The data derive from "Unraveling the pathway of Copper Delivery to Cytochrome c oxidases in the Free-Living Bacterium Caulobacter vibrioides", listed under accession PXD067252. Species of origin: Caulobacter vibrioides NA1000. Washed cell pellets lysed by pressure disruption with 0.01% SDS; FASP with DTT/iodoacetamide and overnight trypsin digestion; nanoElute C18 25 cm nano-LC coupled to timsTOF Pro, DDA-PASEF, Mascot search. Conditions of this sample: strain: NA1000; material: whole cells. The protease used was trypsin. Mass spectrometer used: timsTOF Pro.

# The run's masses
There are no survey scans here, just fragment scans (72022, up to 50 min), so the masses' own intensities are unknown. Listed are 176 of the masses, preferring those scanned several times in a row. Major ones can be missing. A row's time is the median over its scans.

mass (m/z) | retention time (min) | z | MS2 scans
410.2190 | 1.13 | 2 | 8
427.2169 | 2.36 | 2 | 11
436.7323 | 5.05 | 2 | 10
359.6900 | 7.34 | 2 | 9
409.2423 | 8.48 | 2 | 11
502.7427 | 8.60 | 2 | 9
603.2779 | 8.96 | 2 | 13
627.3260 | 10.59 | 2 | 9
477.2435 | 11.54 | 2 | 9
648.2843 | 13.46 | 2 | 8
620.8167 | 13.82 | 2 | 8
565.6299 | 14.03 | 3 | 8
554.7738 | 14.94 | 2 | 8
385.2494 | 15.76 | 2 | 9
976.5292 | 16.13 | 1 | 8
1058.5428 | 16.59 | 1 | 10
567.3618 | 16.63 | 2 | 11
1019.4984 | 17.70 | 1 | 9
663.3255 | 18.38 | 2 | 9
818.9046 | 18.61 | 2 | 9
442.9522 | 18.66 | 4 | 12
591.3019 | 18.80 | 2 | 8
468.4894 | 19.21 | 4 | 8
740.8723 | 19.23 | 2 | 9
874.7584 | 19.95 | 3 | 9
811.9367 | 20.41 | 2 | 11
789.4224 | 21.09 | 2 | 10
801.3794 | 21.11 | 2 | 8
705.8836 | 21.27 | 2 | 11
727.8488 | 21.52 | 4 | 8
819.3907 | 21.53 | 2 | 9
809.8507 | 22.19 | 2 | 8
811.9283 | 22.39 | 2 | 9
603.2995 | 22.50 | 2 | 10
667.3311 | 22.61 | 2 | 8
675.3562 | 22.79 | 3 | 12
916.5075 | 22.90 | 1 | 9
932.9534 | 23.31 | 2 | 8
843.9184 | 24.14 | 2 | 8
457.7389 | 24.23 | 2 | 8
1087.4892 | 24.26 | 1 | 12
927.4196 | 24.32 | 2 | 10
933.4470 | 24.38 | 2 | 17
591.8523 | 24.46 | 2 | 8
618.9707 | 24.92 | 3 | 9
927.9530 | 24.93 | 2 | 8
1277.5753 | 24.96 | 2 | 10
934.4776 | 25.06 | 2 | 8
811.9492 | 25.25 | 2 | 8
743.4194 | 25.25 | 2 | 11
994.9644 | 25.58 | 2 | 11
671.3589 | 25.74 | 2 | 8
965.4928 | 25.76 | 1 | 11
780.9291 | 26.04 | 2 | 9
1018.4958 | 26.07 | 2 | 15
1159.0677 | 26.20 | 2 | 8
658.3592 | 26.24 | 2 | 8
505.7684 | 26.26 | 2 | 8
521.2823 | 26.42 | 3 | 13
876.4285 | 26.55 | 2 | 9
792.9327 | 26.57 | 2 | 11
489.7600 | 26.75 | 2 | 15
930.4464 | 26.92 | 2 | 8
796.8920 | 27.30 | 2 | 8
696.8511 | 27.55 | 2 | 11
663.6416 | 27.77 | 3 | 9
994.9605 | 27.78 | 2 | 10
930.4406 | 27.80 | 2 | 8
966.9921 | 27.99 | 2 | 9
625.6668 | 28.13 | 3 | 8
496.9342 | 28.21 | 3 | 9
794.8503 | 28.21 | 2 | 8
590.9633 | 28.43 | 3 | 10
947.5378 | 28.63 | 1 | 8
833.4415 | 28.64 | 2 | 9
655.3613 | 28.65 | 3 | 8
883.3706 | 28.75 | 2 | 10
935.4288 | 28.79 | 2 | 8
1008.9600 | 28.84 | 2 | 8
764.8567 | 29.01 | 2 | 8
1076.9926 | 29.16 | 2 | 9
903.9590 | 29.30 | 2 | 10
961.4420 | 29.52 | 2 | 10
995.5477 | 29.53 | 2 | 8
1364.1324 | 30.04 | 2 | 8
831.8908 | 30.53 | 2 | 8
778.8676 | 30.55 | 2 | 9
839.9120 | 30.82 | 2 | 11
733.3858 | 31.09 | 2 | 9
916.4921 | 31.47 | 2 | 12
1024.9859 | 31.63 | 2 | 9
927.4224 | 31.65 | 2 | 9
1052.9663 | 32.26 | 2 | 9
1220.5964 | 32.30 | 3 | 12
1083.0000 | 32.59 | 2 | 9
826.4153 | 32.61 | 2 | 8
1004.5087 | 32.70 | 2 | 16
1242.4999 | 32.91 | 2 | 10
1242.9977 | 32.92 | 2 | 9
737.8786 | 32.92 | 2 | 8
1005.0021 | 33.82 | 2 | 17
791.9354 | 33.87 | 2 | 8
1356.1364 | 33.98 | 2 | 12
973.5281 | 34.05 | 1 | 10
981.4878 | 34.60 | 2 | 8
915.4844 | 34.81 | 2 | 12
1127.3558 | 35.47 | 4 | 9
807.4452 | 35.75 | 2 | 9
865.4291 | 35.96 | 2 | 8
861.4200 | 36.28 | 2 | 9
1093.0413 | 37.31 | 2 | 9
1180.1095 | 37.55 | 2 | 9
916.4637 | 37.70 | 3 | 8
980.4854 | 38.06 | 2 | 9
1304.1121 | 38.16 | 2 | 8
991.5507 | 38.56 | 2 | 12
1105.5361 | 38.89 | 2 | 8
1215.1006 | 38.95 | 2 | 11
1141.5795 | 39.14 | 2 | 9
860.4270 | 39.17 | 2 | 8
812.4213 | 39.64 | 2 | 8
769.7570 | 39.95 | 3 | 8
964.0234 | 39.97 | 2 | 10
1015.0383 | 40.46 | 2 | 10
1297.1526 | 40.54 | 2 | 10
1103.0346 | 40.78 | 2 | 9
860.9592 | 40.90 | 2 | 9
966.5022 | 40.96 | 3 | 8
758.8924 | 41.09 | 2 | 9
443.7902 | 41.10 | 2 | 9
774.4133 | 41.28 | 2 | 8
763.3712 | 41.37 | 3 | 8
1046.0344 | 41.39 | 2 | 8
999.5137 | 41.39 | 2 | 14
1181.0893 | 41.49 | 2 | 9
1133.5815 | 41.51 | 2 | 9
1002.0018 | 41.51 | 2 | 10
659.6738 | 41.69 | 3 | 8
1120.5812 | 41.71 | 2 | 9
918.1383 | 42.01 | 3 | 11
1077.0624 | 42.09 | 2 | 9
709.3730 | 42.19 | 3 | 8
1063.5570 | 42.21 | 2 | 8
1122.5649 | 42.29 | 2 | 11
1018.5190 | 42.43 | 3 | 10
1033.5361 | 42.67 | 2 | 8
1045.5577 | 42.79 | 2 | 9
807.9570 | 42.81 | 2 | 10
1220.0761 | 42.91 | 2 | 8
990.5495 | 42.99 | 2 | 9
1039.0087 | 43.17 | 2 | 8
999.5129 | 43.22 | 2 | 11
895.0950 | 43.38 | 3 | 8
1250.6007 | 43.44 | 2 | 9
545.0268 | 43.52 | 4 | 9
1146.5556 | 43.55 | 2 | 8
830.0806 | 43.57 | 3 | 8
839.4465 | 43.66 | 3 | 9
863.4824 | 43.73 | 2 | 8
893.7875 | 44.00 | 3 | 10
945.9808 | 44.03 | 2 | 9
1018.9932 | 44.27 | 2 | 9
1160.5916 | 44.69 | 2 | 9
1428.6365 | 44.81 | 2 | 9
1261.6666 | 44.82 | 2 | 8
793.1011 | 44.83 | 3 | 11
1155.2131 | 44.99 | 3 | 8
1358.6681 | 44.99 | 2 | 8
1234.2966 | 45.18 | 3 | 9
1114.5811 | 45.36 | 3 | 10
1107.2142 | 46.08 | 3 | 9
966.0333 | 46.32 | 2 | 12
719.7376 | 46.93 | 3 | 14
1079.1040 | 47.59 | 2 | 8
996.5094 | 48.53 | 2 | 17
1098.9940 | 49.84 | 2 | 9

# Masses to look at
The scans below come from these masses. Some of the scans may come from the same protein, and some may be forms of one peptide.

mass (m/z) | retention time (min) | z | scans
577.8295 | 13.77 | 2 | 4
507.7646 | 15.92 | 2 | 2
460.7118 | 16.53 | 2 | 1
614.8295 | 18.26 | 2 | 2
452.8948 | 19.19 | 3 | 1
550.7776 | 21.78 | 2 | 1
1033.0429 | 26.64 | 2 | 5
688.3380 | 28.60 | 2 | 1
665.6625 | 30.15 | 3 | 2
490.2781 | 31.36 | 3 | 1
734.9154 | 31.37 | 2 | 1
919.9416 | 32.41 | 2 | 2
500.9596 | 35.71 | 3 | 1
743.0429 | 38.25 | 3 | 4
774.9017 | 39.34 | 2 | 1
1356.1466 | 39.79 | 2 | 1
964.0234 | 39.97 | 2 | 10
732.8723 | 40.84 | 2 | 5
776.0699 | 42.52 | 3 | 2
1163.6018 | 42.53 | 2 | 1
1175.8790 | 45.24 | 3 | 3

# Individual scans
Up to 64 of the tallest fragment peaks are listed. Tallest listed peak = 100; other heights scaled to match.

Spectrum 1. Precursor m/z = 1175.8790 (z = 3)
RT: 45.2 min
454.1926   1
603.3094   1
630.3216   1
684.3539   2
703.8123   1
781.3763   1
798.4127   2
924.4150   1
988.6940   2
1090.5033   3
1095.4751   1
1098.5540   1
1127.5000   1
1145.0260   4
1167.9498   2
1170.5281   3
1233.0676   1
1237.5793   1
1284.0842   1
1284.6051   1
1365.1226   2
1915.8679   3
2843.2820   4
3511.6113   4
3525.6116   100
Ions assigned: 603.3094 -> y6, 1915.8679 -> y18, 1145.0260 -> y21^2, 684.3539 -> b7, 798.4127 -> b8, 1090.5033 -> b10, 1237.5793 -> b11, 781.3763 -> b8-NH3, 3525.6116 -> prec
Candidate: GADVVELNYEFPYLAHATMEPMNC(cam)VAAVDGNK (low)

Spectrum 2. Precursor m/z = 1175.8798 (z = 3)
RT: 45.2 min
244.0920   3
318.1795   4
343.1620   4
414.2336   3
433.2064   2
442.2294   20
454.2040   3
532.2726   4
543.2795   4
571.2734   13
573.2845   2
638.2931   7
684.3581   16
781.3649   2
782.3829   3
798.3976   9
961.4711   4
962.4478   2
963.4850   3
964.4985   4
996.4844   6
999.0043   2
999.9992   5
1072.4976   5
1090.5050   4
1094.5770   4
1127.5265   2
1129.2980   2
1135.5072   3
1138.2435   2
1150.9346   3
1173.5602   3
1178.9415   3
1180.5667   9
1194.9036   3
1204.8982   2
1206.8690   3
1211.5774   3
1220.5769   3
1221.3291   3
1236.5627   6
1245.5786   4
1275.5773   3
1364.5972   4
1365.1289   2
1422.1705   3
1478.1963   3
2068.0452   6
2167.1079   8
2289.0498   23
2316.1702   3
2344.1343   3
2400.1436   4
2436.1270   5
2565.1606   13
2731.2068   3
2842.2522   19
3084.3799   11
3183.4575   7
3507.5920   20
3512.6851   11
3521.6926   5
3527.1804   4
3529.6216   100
Ions assigned: 318.1795 -> y3, 433.2064 -> y4, 532.2726 -> y5, 1275.5773 -> y12, 638.2931 -> y12^2, 2289.0498 -> y21, 2436.1270 -> y22, 2565.1606 -> y23, 1364.5972 -> y24^2, 2842.2522 -> y25, 1478.1963 -> y26^2, 3084.3799 -> y27, 3183.4575 -> y28, 244.0920 -> b3, 343.1620 -> b4, 442.2294 -> b5, 571.2734 -> b6, 684.3581 -> b7, 798.3976 -> b8, 961.4711 -> b9, 1090.5050 -> b10, 781.3649 -> b8-NH3, 1072.4976 -> b10-H2O, 414.2336 -> a5, 543.2795 -> a6
Candidate: GADVVELNYEFPYLAHATMEPMNC(cam)VAAVDGNK (fairly high)

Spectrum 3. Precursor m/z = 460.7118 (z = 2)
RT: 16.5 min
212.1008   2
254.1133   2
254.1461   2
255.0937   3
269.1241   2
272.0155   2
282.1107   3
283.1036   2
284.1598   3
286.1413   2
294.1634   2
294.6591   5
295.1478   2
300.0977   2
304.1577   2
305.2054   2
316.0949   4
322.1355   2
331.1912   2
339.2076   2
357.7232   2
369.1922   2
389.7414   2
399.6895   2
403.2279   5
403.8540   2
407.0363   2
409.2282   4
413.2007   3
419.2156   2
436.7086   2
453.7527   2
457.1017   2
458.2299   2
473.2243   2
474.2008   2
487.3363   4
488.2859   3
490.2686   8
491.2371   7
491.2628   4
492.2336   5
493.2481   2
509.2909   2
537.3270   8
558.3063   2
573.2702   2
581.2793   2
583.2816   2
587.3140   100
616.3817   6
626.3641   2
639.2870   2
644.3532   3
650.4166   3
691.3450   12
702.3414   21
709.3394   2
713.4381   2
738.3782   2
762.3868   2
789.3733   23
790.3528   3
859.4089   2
Ions assigned: 304.1577 -> y2, 403.2279 -> y3, 490.2686 -> y4, 587.3140 -> y5, 294.1634 -> y5^2, 702.3414 -> y6, 789.3733 -> y7, 316.0949 -> b3-H2O, 284.1598 -> int(PSV), 413.2007 -> int(PSVE)
Candidate: MSDPSVER (high)

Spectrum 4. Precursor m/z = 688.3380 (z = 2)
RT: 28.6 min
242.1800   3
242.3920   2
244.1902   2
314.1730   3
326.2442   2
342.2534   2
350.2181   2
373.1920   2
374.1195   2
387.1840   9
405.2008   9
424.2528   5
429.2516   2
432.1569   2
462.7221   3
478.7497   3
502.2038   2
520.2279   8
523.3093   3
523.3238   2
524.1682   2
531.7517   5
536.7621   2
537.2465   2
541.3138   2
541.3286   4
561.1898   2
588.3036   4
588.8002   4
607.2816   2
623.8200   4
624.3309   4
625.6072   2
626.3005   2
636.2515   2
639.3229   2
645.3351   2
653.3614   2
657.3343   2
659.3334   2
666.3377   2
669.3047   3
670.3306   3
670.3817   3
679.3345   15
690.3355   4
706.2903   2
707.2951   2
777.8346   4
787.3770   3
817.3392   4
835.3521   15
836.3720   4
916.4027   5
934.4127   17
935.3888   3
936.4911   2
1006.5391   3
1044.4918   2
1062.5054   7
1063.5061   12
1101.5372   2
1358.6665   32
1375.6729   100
Ions assigned: 405.2008 -> y3, 520.2279 -> y4, 706.2903 -> y5, 835.3521 -> y6, 934.4127 -> y7, 1062.5054 -> y8, 531.7517 -> y8^2, 588.3036 -> y9^2, 623.8200 -> y10^2, 314.1730 -> b3, 541.3286 -> b5, 670.3817 -> b6, 387.1840 -> y3-H2O, 817.3392 -> y6-H2O, 916.4027 -> y7-H2O, 1044.4918 -> y8-H2O, 424.2528 -> b4-H2O, 523.3238 -> b5-H2O, 653.3614 -> b6-NH3, 679.3345 -> prec-H2O^2, 1375.6729 -> prec, 374.1195 -> int(DEE), 588.8002 -> y9^2+i
Candidate: EALKVEWDEEK (high)

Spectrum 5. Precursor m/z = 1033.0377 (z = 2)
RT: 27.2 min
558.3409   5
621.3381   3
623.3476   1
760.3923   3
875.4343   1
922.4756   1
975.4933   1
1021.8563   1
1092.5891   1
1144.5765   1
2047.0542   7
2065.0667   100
Ions assigned: no assignments
Candidate: no reliable match

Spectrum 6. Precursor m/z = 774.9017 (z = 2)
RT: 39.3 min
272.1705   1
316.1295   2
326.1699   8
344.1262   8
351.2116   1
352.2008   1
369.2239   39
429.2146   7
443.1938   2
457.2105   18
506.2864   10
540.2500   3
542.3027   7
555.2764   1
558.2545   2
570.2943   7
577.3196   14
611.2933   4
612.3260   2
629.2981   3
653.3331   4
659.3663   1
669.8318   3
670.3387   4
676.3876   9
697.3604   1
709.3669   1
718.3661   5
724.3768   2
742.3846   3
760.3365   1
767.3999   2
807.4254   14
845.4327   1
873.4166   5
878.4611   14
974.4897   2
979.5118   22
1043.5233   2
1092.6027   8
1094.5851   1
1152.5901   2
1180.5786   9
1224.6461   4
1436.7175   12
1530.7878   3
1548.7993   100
Ions assigned: 272.1705 -> y2, 369.2239 -> y3, 506.2864 -> y4, 577.3196 -> y5, 676.3876 -> y6, 807.4254 -> y7, 878.4611 -> y8, 979.5118 -> y9, 1092.6027 -> y10, 612.3260 -> y11^2, 669.8318 -> y12^2, 718.3661 -> y13^2, 326.1699 -> b3, 457.2105 -> b4, 570.2943 -> b5, 742.3846 -> b7, 873.4166 -> b8, 1043.5233 -> b10, 1180.5786 -> b11, 351.2116 -> y3-H2O, 352.2008 -> y3-NH3, 659.3663 -> y6-NH3, 709.3669 -> y13-H2O^2, 653.3331 -> b6-H2O, 724.3768 -> b7-H2O, 429.2146 -> a4, 542.3027 -> a5, 1152.5901 -> a11, 1548.7993 -> prec, 344.1262 -> int(PDM), 558.2545 -> int(PDMLT), 629.2981 -> int(PDMLTA), 670.3387 -> y12^2+i
Candidate: LPDMLTAMVAHPPR (high)

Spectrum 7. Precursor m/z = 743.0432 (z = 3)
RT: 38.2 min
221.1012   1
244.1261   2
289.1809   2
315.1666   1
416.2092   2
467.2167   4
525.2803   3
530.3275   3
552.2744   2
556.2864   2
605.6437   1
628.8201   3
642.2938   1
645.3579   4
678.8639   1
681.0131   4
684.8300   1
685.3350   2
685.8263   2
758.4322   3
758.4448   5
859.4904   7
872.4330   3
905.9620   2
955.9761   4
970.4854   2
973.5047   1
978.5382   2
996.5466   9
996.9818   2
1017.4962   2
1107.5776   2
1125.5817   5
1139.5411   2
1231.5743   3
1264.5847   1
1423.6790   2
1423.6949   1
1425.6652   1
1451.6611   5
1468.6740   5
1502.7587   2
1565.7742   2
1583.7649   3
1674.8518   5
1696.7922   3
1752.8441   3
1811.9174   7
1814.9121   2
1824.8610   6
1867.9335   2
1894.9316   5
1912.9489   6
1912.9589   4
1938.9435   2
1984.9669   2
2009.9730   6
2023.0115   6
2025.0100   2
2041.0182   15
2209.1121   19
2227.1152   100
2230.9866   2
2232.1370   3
Ions assigned: 530.3275 -> y5, 645.3579 -> y6, 758.4448 -> y7, 859.4904 -> y8, 996.5466 -> y9, 1125.5817 -> y10, 628.8201 -> y11^2, 1502.7587 -> y13, 1674.8518 -> y15, 1811.9174 -> y16, 1912.9589 -> y17, 2041.0182 -> y19, 681.0131 -> y19^3, 244.1261 -> b3, 315.1666 -> b4, 416.2092 -> b5, 872.4330 -> b9, 1231.5743 -> b12, 684.8300 -> b13^2, 1938.9435 -> b18, 2009.9730 -> b19, 978.5382 -> y9-H2O, 1107.5776 -> y10-H2O, 1894.9316 -> y17-H2O, 2023.0115 -> y19-H2O, 1451.6611 -> b14-H2O, 996.9818 -> b19-NH3^2, 2227.1152 -> prec, 685.3350 -> b13^2+i
Candidate: SVGATHTAFVMEHTIDQLAAK (high)

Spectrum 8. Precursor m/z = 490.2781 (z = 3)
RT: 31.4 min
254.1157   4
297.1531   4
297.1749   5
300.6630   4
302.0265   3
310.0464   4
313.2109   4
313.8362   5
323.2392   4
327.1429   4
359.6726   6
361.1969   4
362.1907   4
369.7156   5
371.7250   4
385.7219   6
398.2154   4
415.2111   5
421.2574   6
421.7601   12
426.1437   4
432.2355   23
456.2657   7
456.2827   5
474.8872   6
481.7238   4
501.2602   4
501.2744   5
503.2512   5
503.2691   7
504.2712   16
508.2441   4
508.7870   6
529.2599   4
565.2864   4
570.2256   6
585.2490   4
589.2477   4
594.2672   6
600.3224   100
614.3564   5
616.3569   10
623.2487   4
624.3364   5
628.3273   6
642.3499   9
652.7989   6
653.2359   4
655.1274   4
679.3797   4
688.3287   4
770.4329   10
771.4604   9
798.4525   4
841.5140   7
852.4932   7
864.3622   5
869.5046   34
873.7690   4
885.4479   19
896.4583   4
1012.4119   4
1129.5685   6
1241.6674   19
Ions assigned: 361.1969 -> y2, 432.2355 -> y3, 503.2691 -> y4, 600.3224 -> y5, 300.6630 -> y5^2, 770.4329 -> y7, 385.7219 -> y7^2, 885.4479 -> y8, 1241.6674 -> y11, 456.2827 -> b4, 869.5046 -> b8, 415.2111 -> y3-NH3, 323.2392 -> b3-H2O, 369.7156 -> b7-H2O^2, 852.4932 -> b8-NH3, 841.5140 -> a8
Candidate: VKLDKDGLPAAWR (high)

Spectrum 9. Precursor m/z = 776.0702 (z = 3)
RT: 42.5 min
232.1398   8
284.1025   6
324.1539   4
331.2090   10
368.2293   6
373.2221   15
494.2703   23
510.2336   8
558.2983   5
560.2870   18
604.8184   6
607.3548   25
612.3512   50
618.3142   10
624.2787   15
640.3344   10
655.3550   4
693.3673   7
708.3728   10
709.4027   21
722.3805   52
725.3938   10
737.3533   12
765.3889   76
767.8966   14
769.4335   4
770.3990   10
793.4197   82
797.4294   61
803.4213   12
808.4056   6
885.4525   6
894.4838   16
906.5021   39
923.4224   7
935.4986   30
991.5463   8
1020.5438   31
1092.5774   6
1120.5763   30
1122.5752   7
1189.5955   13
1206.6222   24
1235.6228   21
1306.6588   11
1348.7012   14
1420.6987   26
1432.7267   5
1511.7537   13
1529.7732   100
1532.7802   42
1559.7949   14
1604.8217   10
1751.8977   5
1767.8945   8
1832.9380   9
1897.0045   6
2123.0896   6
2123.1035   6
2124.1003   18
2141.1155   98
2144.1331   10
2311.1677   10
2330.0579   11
Ions assigned: 232.1398 -> y2, 331.2090 -> y3, 494.2703 -> y4, 607.3548 -> y5, 722.3805 -> y6, 793.4197 -> y7, 906.5021 -> y8, 1020.5438 -> y9, 1206.6222 -> y10, 1432.7267 -> y12, 1529.7732 -> y13, 765.3889 -> y13^2, 1897.0045 -> y17, 2141.1155 -> y19, 558.2983 -> b5, 655.3550 -> b6, 797.4294 -> b8, 894.4838 -> b9, 991.5463 -> b10, 1120.5763 -> b11, 1306.6588 -> b12, 1420.6987 -> b13, 1604.8217 -> b15, 1832.9380 -> b17, 1189.5955 -> y10-NH3, 1511.7537 -> y13-H2O, 2123.1035 -> y19-H2O, 2124.1003 -> y19-NH3, 769.4335 -> a8, 1092.5774 -> a11, 770.3990 -> prec-NH3^3, 324.1539 -> int(PPE), 368.2293 -> int(KPAA), 373.2221 -> int(PFK), 510.2336 -> int(PPEW), 612.3512 -> int(PFKPAA), 624.2787 -> int(PPEWN)
Candidate: NAPFKPAAPPEWNLADLYVGR (high)

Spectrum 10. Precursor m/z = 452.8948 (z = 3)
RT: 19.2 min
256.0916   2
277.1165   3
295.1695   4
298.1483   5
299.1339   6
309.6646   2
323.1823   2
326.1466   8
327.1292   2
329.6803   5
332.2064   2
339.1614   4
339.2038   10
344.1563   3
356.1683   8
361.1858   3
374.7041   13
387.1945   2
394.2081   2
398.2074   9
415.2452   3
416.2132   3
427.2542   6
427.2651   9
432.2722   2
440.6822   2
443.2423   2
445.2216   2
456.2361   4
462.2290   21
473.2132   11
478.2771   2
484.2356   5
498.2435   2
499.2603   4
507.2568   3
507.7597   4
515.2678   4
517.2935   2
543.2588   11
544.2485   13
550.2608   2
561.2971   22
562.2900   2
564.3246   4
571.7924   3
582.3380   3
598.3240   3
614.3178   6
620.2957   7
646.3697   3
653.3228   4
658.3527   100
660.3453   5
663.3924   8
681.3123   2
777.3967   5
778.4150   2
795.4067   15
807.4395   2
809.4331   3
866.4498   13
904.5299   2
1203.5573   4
Ions assigned: 361.1858 -> y3, 462.2290 -> y4, 561.2971 -> y5, 658.3527 -> y6, 329.6803 -> y6^2, 795.4067 -> y7, 398.2074 -> y7^2, 866.4498 -> y8, 507.2568 -> y9^2, 344.1563 -> b4, 777.3967 -> y7-H2O, 562.2900 -> y11-H2O^2, 256.0916 -> b3-NH3, 326.1466 -> b4-H2O, 327.1292 -> b4-NH3, 473.2132 -> b5-H2O, 544.2485 -> b6-H2O, 681.3123 -> b7-H2O, 356.1683 -> int(FAH), 484.2356 -> int(PVTAD), 507.7597 -> y9^2+i
Candidate: QSGAFAHPVTADR (high)

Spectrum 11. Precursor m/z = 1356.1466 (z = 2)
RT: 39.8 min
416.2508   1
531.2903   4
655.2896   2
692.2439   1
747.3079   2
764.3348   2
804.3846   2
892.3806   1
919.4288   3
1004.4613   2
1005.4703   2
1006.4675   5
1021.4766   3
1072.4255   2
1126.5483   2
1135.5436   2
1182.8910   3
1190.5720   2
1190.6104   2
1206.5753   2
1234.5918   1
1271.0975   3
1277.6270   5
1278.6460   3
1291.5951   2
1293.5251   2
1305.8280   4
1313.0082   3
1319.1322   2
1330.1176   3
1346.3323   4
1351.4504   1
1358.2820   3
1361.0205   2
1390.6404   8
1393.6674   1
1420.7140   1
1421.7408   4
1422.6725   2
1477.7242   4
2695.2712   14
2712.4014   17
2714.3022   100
Ions assigned: 531.2903 -> y4, 804.3846 -> y6, 1005.4703 -> y8, 1477.7242 -> y14, 764.3348 -> b7, 892.3806 -> b9, 1234.5918 -> b12, 1291.5951 -> b13, 747.3079 -> b7-NH3
Candidate: LYANGNMGAQLTGGSSAISNSWDQLR (fairly high)

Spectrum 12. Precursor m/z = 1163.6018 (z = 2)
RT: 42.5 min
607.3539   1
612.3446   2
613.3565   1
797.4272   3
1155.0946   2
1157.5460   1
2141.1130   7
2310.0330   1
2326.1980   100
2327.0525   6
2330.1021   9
Same neutral mass as scan 9, at another charge and at about the same time. The peaks in common include that scan's b8, y5 and y19.
Ions assigned: 607.3539 -> y5, 2141.1130 -> y19, 797.4272 -> b8, 1155.0946 -> prec-NH3^2, 2326.1980 -> prec
Candidate: NAPFKPAAPPEWNLADLYVGR (low)

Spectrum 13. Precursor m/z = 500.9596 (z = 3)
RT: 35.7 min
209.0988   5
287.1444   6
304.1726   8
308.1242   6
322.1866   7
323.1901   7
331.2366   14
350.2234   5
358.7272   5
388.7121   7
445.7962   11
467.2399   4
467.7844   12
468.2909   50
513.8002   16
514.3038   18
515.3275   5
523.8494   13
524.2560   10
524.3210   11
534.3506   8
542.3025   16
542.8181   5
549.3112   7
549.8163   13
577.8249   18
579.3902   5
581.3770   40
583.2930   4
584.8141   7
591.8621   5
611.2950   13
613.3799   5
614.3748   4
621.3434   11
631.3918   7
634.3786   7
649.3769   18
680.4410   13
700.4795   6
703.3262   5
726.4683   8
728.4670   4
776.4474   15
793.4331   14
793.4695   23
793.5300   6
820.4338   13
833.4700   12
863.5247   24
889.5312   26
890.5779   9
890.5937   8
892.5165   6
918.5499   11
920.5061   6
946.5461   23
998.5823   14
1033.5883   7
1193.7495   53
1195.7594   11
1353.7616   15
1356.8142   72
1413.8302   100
Ions assigned: 331.2366 -> y3, 468.2909 -> y4, 581.3770 -> y5, 680.4410 -> y6, 793.5300 -> y7, 890.5779 -> y8, 445.7962 -> y8^2, 523.8494 -> y9^2, 1193.7495 -> y10, 1356.8142 -> y11, 1413.8302 -> y12, 308.1242 -> b3, 611.2950 -> b5, 920.5061 -> b8, 1033.5883 -> b9, 621.3434 -> b11^2, 515.3275 -> y9-NH3^2, 322.1866 -> int(LHA), 467.2399 -> int(YFR), 631.3918 -> int(PIVLHA)
Candidate: SGYFRPIVLHALK (high)

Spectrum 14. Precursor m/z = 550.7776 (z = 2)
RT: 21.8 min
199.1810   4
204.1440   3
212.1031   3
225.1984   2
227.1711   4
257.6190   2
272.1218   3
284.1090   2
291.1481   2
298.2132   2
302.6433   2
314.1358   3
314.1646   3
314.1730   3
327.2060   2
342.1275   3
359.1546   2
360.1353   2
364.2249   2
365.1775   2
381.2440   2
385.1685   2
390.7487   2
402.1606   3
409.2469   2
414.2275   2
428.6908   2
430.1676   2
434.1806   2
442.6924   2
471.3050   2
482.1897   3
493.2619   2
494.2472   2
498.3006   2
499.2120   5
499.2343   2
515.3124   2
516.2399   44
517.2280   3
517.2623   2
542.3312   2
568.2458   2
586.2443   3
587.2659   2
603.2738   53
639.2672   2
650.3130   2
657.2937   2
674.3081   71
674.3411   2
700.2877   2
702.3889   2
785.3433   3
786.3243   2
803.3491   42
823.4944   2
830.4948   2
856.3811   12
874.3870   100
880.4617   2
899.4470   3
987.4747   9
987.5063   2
Ions assigned: 516.2399 -> y4, 603.2738 -> y5, 674.3081 -> y6, 803.3491 -> y7, 874.3870 -> y8, 987.4747 -> y9, 494.2472 -> y9^2, 227.1711 -> b2, 298.2132 -> b3, 498.3006 -> b5, 402.1606 -> y3-NH3, 499.2120 -> y4-NH3, 586.2443 -> y5-NH3, 657.2937 -> y6-NH3, 785.3433 -> y7-H2O, 786.3243 -> y7-NH3, 856.3811 -> y8-H2O, 428.6908 -> y8-H2O^2, 409.2469 -> b4-H2O, 199.1810 -> a2, 272.1218 -> int(AEA), 314.1358 -> int(SPE), 314.1730 -> int(LAE), 342.1275 -> int(PED), 359.1546 -> int(AEAS), 385.1685 -> int(EASP)
Candidate: LLAEASPEDR (fairly high)

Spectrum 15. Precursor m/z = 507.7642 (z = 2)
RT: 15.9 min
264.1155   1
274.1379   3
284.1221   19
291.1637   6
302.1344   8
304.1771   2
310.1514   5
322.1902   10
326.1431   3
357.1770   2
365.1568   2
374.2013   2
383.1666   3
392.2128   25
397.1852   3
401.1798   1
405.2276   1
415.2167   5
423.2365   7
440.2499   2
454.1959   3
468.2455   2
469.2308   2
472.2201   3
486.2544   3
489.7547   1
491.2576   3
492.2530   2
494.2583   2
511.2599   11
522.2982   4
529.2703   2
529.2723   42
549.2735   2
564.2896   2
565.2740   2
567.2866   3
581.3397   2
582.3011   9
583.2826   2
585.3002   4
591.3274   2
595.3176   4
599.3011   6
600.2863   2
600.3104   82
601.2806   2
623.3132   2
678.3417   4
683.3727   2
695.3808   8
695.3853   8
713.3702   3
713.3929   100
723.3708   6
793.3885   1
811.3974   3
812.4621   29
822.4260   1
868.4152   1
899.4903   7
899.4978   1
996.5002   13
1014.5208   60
Ions assigned: 291.1637 -> y3, 392.2128 -> y4, 529.2723 -> y5, 600.3104 -> y6, 713.3929 -> y7, 812.4621 -> y8, 899.4978 -> y9, 302.1344 -> b3, 415.2167 -> b4, 486.2544 -> b5, 623.3132 -> b6, 811.3974 -> b8, 868.4152 -> b9, 374.2013 -> y4-H2O, 511.2599 -> y5-H2O, 582.3011 -> y6-H2O, 583.2826 -> y6-NH3, 695.3853 -> y7-H2O, 284.1221 -> b3-H2O, 468.2455 -> b5-H2O, 793.3885 -> b8-H2O, 274.1379 -> a3, 595.3176 -> a6, 1014.5208 -> prec, 310.1514 -> int(AHT), 326.1431 -> int(HTS), 383.1666 -> int(HTSG), 397.1852 -> int(AHTS), 423.2365 -> int(LAHT)
Candidate: DSVLAHTSGK (high)

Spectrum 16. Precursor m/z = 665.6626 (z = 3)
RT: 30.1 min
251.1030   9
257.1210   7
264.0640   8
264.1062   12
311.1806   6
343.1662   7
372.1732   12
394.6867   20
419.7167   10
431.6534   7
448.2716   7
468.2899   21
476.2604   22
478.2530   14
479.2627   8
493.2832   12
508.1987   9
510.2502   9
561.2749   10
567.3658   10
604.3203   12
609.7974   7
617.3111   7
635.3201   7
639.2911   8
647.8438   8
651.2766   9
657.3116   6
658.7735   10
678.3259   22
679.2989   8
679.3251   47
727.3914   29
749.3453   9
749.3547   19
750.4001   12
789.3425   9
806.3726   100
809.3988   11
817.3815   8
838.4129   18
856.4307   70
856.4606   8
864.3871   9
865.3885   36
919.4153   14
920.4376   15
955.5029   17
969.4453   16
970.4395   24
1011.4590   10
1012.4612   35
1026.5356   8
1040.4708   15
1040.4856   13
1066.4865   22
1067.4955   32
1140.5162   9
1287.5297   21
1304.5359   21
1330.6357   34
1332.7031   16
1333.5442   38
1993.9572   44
Ions assigned: 468.2899 -> y4, 567.3658 -> y5, 727.3914 -> y6, 856.4307 -> y7, 955.5029 -> y8, 478.2530 -> y8^2, 1026.5356 -> y9, 476.2604 -> b4, 604.3203 -> b5, 806.3726 -> b7, 969.4453 -> b8, 1040.4856 -> b9, 838.4129 -> y7-H2O, 419.7167 -> y7-H2O^2, 311.1806 -> b3-H2O, 789.3425 -> b7-NH3, 394.6867 -> b7-H2O^2, 561.2749 -> b10-H2O^2, 510.2502 -> int(C(cam)VHI)
Candidate: RATFQSDYAVEC(cam)VHIAK (high)

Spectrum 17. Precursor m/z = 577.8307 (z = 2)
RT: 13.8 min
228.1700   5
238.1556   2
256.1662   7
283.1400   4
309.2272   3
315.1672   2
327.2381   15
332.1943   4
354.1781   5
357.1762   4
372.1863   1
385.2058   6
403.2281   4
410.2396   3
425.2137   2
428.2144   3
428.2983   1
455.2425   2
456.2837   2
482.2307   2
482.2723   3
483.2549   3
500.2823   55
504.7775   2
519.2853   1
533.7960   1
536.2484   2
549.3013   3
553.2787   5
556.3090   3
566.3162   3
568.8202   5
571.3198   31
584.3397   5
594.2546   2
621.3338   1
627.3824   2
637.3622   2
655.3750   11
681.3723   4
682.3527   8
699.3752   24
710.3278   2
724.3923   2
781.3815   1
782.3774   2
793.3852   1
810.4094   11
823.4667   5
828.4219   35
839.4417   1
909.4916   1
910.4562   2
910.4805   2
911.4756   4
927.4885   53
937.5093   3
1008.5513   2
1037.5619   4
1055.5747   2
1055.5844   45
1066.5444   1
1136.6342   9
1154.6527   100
Ions assigned: 332.1943 -> y3, 403.2281 -> y4, 500.2823 -> y5, 571.3198 -> y6, 699.3752 -> y7, 828.4219 -> y8, 927.4885 -> y9, 1055.5844 -> y10, 228.1700 -> b2, 327.2381 -> b3, 456.2837 -> b4, 584.3397 -> b5, 655.3750 -> b6, 823.4667 -> b8, 937.5093 -> b9, 1008.5513 -> b10, 504.7775 -> b10^2, 315.1672 -> y3-NH3, 483.2549 -> y5-NH3, 682.3527 -> y7-NH3, 810.4094 -> y8-H2O, 910.4562 -> y9-NH3, 455.2425 -> y9-H2O^2, 1037.5619 -> y10-H2O, 519.2853 -> y10-H2O^2, 309.2272 -> b3-H2O, 637.3622 -> b6-H2O, 627.3824 -> a6, 568.8202 -> prec-H2O^2, 1154.6527 -> prec, 283.1400 -> int(PAN), 354.1781 -> int(APAN), 357.1762 -> int(VEQ), 428.2144 -> int(VEQA)
Candidate: VKVEQAPANAK (high)

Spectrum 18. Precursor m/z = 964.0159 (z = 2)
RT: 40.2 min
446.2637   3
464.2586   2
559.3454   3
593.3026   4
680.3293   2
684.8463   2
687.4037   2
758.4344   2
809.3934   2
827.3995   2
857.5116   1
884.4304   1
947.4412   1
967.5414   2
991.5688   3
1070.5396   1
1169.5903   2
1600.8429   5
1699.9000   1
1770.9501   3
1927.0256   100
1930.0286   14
Ions assigned: 446.2637 -> y4, 559.3454 -> y5, 687.4037 -> y6, 758.4344 -> y7, 857.5116 -> y8, 1600.8429 -> y15, 1699.9000 -> y16, 1770.9501 -> y17, 464.2586 -> b5, 593.3026 -> b6, 680.3293 -> b7, 827.3995 -> b8, 884.4304 -> b9, 1070.5396 -> b11, 1169.5903 -> b12, 684.8463 -> b14^2, 809.3934 -> b8-H2O, 1927.0256 -> prec
Candidate: GVAVHESFGSVVAQIAEVK (high)

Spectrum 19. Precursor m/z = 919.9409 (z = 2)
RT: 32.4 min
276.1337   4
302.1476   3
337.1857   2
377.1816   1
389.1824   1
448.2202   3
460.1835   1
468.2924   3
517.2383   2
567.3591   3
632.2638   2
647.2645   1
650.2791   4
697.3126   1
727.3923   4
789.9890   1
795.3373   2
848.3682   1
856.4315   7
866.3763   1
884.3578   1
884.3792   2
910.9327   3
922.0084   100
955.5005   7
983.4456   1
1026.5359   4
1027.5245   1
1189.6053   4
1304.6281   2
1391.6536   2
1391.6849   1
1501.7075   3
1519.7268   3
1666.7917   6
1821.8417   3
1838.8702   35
Relative to scan 16, this peptide measures about 156.10 Da lighter. Recurring here: scan 16's y4, y5, y6, y7, y8 and y9. Moved by the same mass: that scan's b5 to 448.2202 (b4 here), b7 to 650.2791 (b6 here), b9 to 884.3792 (b8 here).
Ions assigned: 468.2924 -> y4, 567.3591 -> y5, 727.3923 -> y6, 856.4315 -> y7, 955.5005 -> y8, 1026.5359 -> y9, 1189.6053 -> y10, 1304.6281 -> y11, 1391.6536 -> y12, 1519.7268 -> y13, 1666.7917 -> y14, 448.2202 -> b4, 650.2791 -> b6, 884.3792 -> b8, 983.4456 -> b9, 1501.7075 -> y13-H2O, 302.1476 -> b3-H2O, 517.2383 -> b5-H2O, 632.2638 -> b6-H2O, 795.3373 -> b7-H2O, 866.3763 -> b8-H2O, 910.9327 -> prec-H2O^2, 1838.8702 -> prec, 377.1816 -> int(TFQ), 460.1835 -> int(AVEC(cam))
Candidate: ATFQSDYAVEC(cam)VHIAK (high)

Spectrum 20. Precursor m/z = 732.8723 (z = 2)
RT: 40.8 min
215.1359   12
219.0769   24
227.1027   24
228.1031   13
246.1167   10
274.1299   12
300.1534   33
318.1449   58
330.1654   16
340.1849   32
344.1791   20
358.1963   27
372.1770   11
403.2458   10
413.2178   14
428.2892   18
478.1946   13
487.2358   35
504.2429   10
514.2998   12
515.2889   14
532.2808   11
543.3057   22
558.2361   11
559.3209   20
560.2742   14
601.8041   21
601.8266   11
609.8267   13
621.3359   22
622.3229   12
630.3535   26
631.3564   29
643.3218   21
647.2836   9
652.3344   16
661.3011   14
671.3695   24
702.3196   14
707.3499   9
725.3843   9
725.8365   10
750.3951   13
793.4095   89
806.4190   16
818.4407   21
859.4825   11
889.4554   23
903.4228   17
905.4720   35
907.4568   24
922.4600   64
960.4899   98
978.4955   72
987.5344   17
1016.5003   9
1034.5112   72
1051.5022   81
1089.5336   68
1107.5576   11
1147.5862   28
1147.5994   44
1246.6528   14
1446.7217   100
Ions assigned: 428.2892 -> y4, 543.3057 -> y5, 671.3695 -> y6, 818.4407 -> y7, 905.4720 -> y8, 1034.5112 -> y9, 1147.5994 -> y10, 1246.6528 -> y11, 219.0769 -> b2, 318.1449 -> b3, 560.2742 -> b5, 1016.5003 -> y9-H2O, 413.2178 -> b4-H2O, 532.2808 -> a5, 330.1654 -> int(LES), 478.1946 -> int(SFQD), 504.2429 -> int(FQDL)
Candidate: SMVLESFQDLAPK (high)
Further peaks fit a co-eluting peptide: GIEIEEYAAELAR, 2+, precursor 732.37. Ions: 300.1534 -> b3, 559.3209 -> y5, 630.3535 -> y6, 922.4600 -> y8, 1051.5022 -> y9

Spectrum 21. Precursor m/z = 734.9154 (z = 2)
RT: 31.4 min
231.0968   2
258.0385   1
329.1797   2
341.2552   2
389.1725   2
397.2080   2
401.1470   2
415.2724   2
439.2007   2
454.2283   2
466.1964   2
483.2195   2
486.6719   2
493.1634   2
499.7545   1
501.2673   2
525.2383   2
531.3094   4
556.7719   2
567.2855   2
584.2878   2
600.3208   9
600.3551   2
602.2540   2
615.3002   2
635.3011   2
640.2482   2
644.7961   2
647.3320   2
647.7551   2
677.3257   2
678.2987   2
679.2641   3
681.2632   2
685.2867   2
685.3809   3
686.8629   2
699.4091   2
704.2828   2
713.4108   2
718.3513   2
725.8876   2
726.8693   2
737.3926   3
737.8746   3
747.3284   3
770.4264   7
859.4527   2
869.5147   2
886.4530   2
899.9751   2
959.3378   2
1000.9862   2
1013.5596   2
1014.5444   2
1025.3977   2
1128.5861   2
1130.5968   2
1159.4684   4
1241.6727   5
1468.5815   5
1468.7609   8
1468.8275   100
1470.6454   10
The same neutral mass as scan 8, in a different charge state and at about the same time. Recurring here: that scan's b8, y5, y7 and y11.
Ions assigned: 600.3208 -> y5, 713.4108 -> y6, 770.4264 -> y7, 1013.5596 -> y9, 1128.5861 -> y10, 1241.6727 -> y11, 685.3809 -> y12^2, 341.2552 -> b3, 699.4091 -> b6, 869.5147 -> b8, 1468.8275 -> prec
Candidate: VKLDKDGLPAAWR (fairly high)

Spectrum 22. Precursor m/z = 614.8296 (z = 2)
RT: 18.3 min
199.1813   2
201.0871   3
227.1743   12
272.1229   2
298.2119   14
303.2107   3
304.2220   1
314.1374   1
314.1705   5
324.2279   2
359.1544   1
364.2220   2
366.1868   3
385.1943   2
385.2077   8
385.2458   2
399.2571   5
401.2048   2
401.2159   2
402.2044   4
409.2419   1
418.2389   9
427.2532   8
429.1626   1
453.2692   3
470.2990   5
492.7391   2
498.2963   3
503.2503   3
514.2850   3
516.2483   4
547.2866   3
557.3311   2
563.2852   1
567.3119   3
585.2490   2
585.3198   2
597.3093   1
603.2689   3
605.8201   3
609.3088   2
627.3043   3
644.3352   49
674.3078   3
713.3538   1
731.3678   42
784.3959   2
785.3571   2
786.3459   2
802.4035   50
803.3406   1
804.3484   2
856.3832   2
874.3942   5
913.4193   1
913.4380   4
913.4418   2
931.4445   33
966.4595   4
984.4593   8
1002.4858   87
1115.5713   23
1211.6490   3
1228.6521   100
Compared with scan 14, the neutral mass is about 128.10 Da heavier. The peaks in common include scan 14's b2, b3 and b5. Shifted by that mass: scan 14's y4 to 644.3352 (y5 here), y5 to 731.3678 (y6 here), y6 to 802.4035 (y7 here), y7 to 931.4445 (y8 here), y8 to 1002.4858 (y9 here).
Ions assigned: 303.2107 -> y2, 418.2389 -> y3, 547.2866 -> y4, 644.3352 -> y5, 731.3678 -> y6, 366.1868 -> y6^2, 802.4035 -> y7, 931.4445 -> y8, 1002.4858 -> y9, 1115.5713 -> y10, 227.1743 -> b2, 298.2119 -> b3, 427.2532 -> b4, 498.2963 -> b5, 585.3198 -> b6, 401.2159 -> y3-NH3, 627.3043 -> y5-NH3, 713.3538 -> y6-H2O, 784.3959 -> y7-H2O, 913.4380 -> y8-H2O, 984.4593 -> y9-H2O, 492.7391 -> y9-H2O^2, 409.2419 -> b4-H2O, 567.3119 -> b6-H2O, 199.1813 -> a2, 399.2571 -> a4, 470.2990 -> a5, 557.3311 -> a6, 605.8201 -> prec-H2O^2, 1228.6521 -> prec, 201.0871 -> int(AE), 272.1229 -> int(AEA), 314.1705 -> int(LAE), 359.1544 -> int(AEAS), 385.2077 -> int(LAEA), 429.1626 -> int(SPED)
Candidate: LLAEASPEDRK (high)

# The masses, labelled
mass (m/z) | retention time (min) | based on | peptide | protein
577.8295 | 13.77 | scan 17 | VKVEQAPANAK | Aerobic-type carbon monoxide dehydrogenase, large subunit CoxL (A0A0H3C4A2)
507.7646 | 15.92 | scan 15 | DSVLAHTSGK | Aerobic-type carbon monoxide dehydrogenase, large subunit CoxL (A0A0H3C4A2)
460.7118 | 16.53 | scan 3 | MSDPSVER | Oligoendopeptidase F (A0A0H3CEW3)
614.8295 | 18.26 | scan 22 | LLAEASPEDRK | Oligoendopeptidase F (A0A0H3CEW3)
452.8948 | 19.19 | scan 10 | QSGAFAHPVTADR | Oligoendopeptidase F (A0A0H3CEW3)
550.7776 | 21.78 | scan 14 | LLAEASPEDR | Oligoendopeptidase F (A0A0H3CEW3)
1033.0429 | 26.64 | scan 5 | unknown | -
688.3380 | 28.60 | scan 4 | EALKVEWDEEK | Aerobic-type carbon monoxide dehydrogenase, large subunit CoxL (A0A0H3C4A2)
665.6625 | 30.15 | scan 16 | RATFQSDYAVEC(cam)VHIAK | Aerobic-type carbon monoxide dehydrogenase, large subunit CoxL (A0A0H3C4A2)
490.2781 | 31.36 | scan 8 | VKLDKDGLPAAWR | Aerobic-type carbon monoxide dehydrogenase, large subunit CoxL (A0A0H3C4A2)
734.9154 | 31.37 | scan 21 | VKLDKDGLPAAWR | Aerobic-type carbon monoxide dehydrogenase, large subunit CoxL (A0A0H3C4A2)
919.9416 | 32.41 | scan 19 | ATFQSDYAVEC(cam)VHIAK | Aerobic-type carbon monoxide dehydrogenase, large subunit CoxL (A0A0H3C4A2)
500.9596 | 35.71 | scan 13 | SGYFRPIVLHALK | Aerobic-type carbon monoxide dehydrogenase, large subunit CoxL (A0A0H3C4A2)
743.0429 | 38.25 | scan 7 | SVGATHTAFVMEHTIDQLAAK | Aerobic-type carbon monoxide dehydrogenase, large subunit CoxL (A0A0H3C4A2)
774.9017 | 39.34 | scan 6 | LPDMLTAMVAHPPR | Aerobic-type carbon monoxide dehydrogenase, large subunit CoxL (A0A0H3C4A2)
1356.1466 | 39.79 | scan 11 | LYANGNMGAQLTGGSSAISNSWDQLR | Aerobic-type carbon monoxide dehydrogenase, large subunit CoxL (A0A0H3C4A2)
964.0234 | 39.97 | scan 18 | GVAVHESFGSVVAQIAEVK | Aerobic-type carbon monoxide dehydrogenase, large subunit CoxL (A0A0H3C4A2)
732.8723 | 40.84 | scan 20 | SMVLESFQDLAPK | Oligoendopeptidase F (A0A0H3CEW3)
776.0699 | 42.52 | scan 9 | NAPFKPAAPPEWNLADLYVGR | Oligoendopeptidase F (A0A0H3CEW3)
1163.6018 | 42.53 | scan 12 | NAPFKPAAPPEWNLADLYVGR (uncertain) | Oligoendopeptidase F (A0A0H3CEW3), if the peptide is right
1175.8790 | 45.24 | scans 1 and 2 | GADVVELNYEFPYLAHATMEPMNC(cam)VAAVDGNK | Aerobic-type carbon monoxide dehydrogenase, large subunit CoxL (A0A0H3C4A2)

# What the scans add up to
- Scans 2, 4, 6, 7, 8, 11, 13, 15, 16, 17, 18, 19 and 21: 12 peptides of Aerobic-type carbon monoxide dehydrogenase, large subunit CoxL (CCNA_00021, A0A0H3C4A2). These scans cover residues 96-132, 161-170, 227-240, 284-294, 337-368, 410-426, 446-471, 529-549 and 592-610 of its 730 residues. Scan 1 may belong here too.
- Scans 3, 9, 10, 14, 20 and 22: 6 peptides of Oligoendopeptidase F (CCNA_03422, A0A0H3CEW3). These scans cover residues 2-22, 204-211, 323-335, 358-370 and 431-441 of its 596 residues. Scan 12 may belong here too.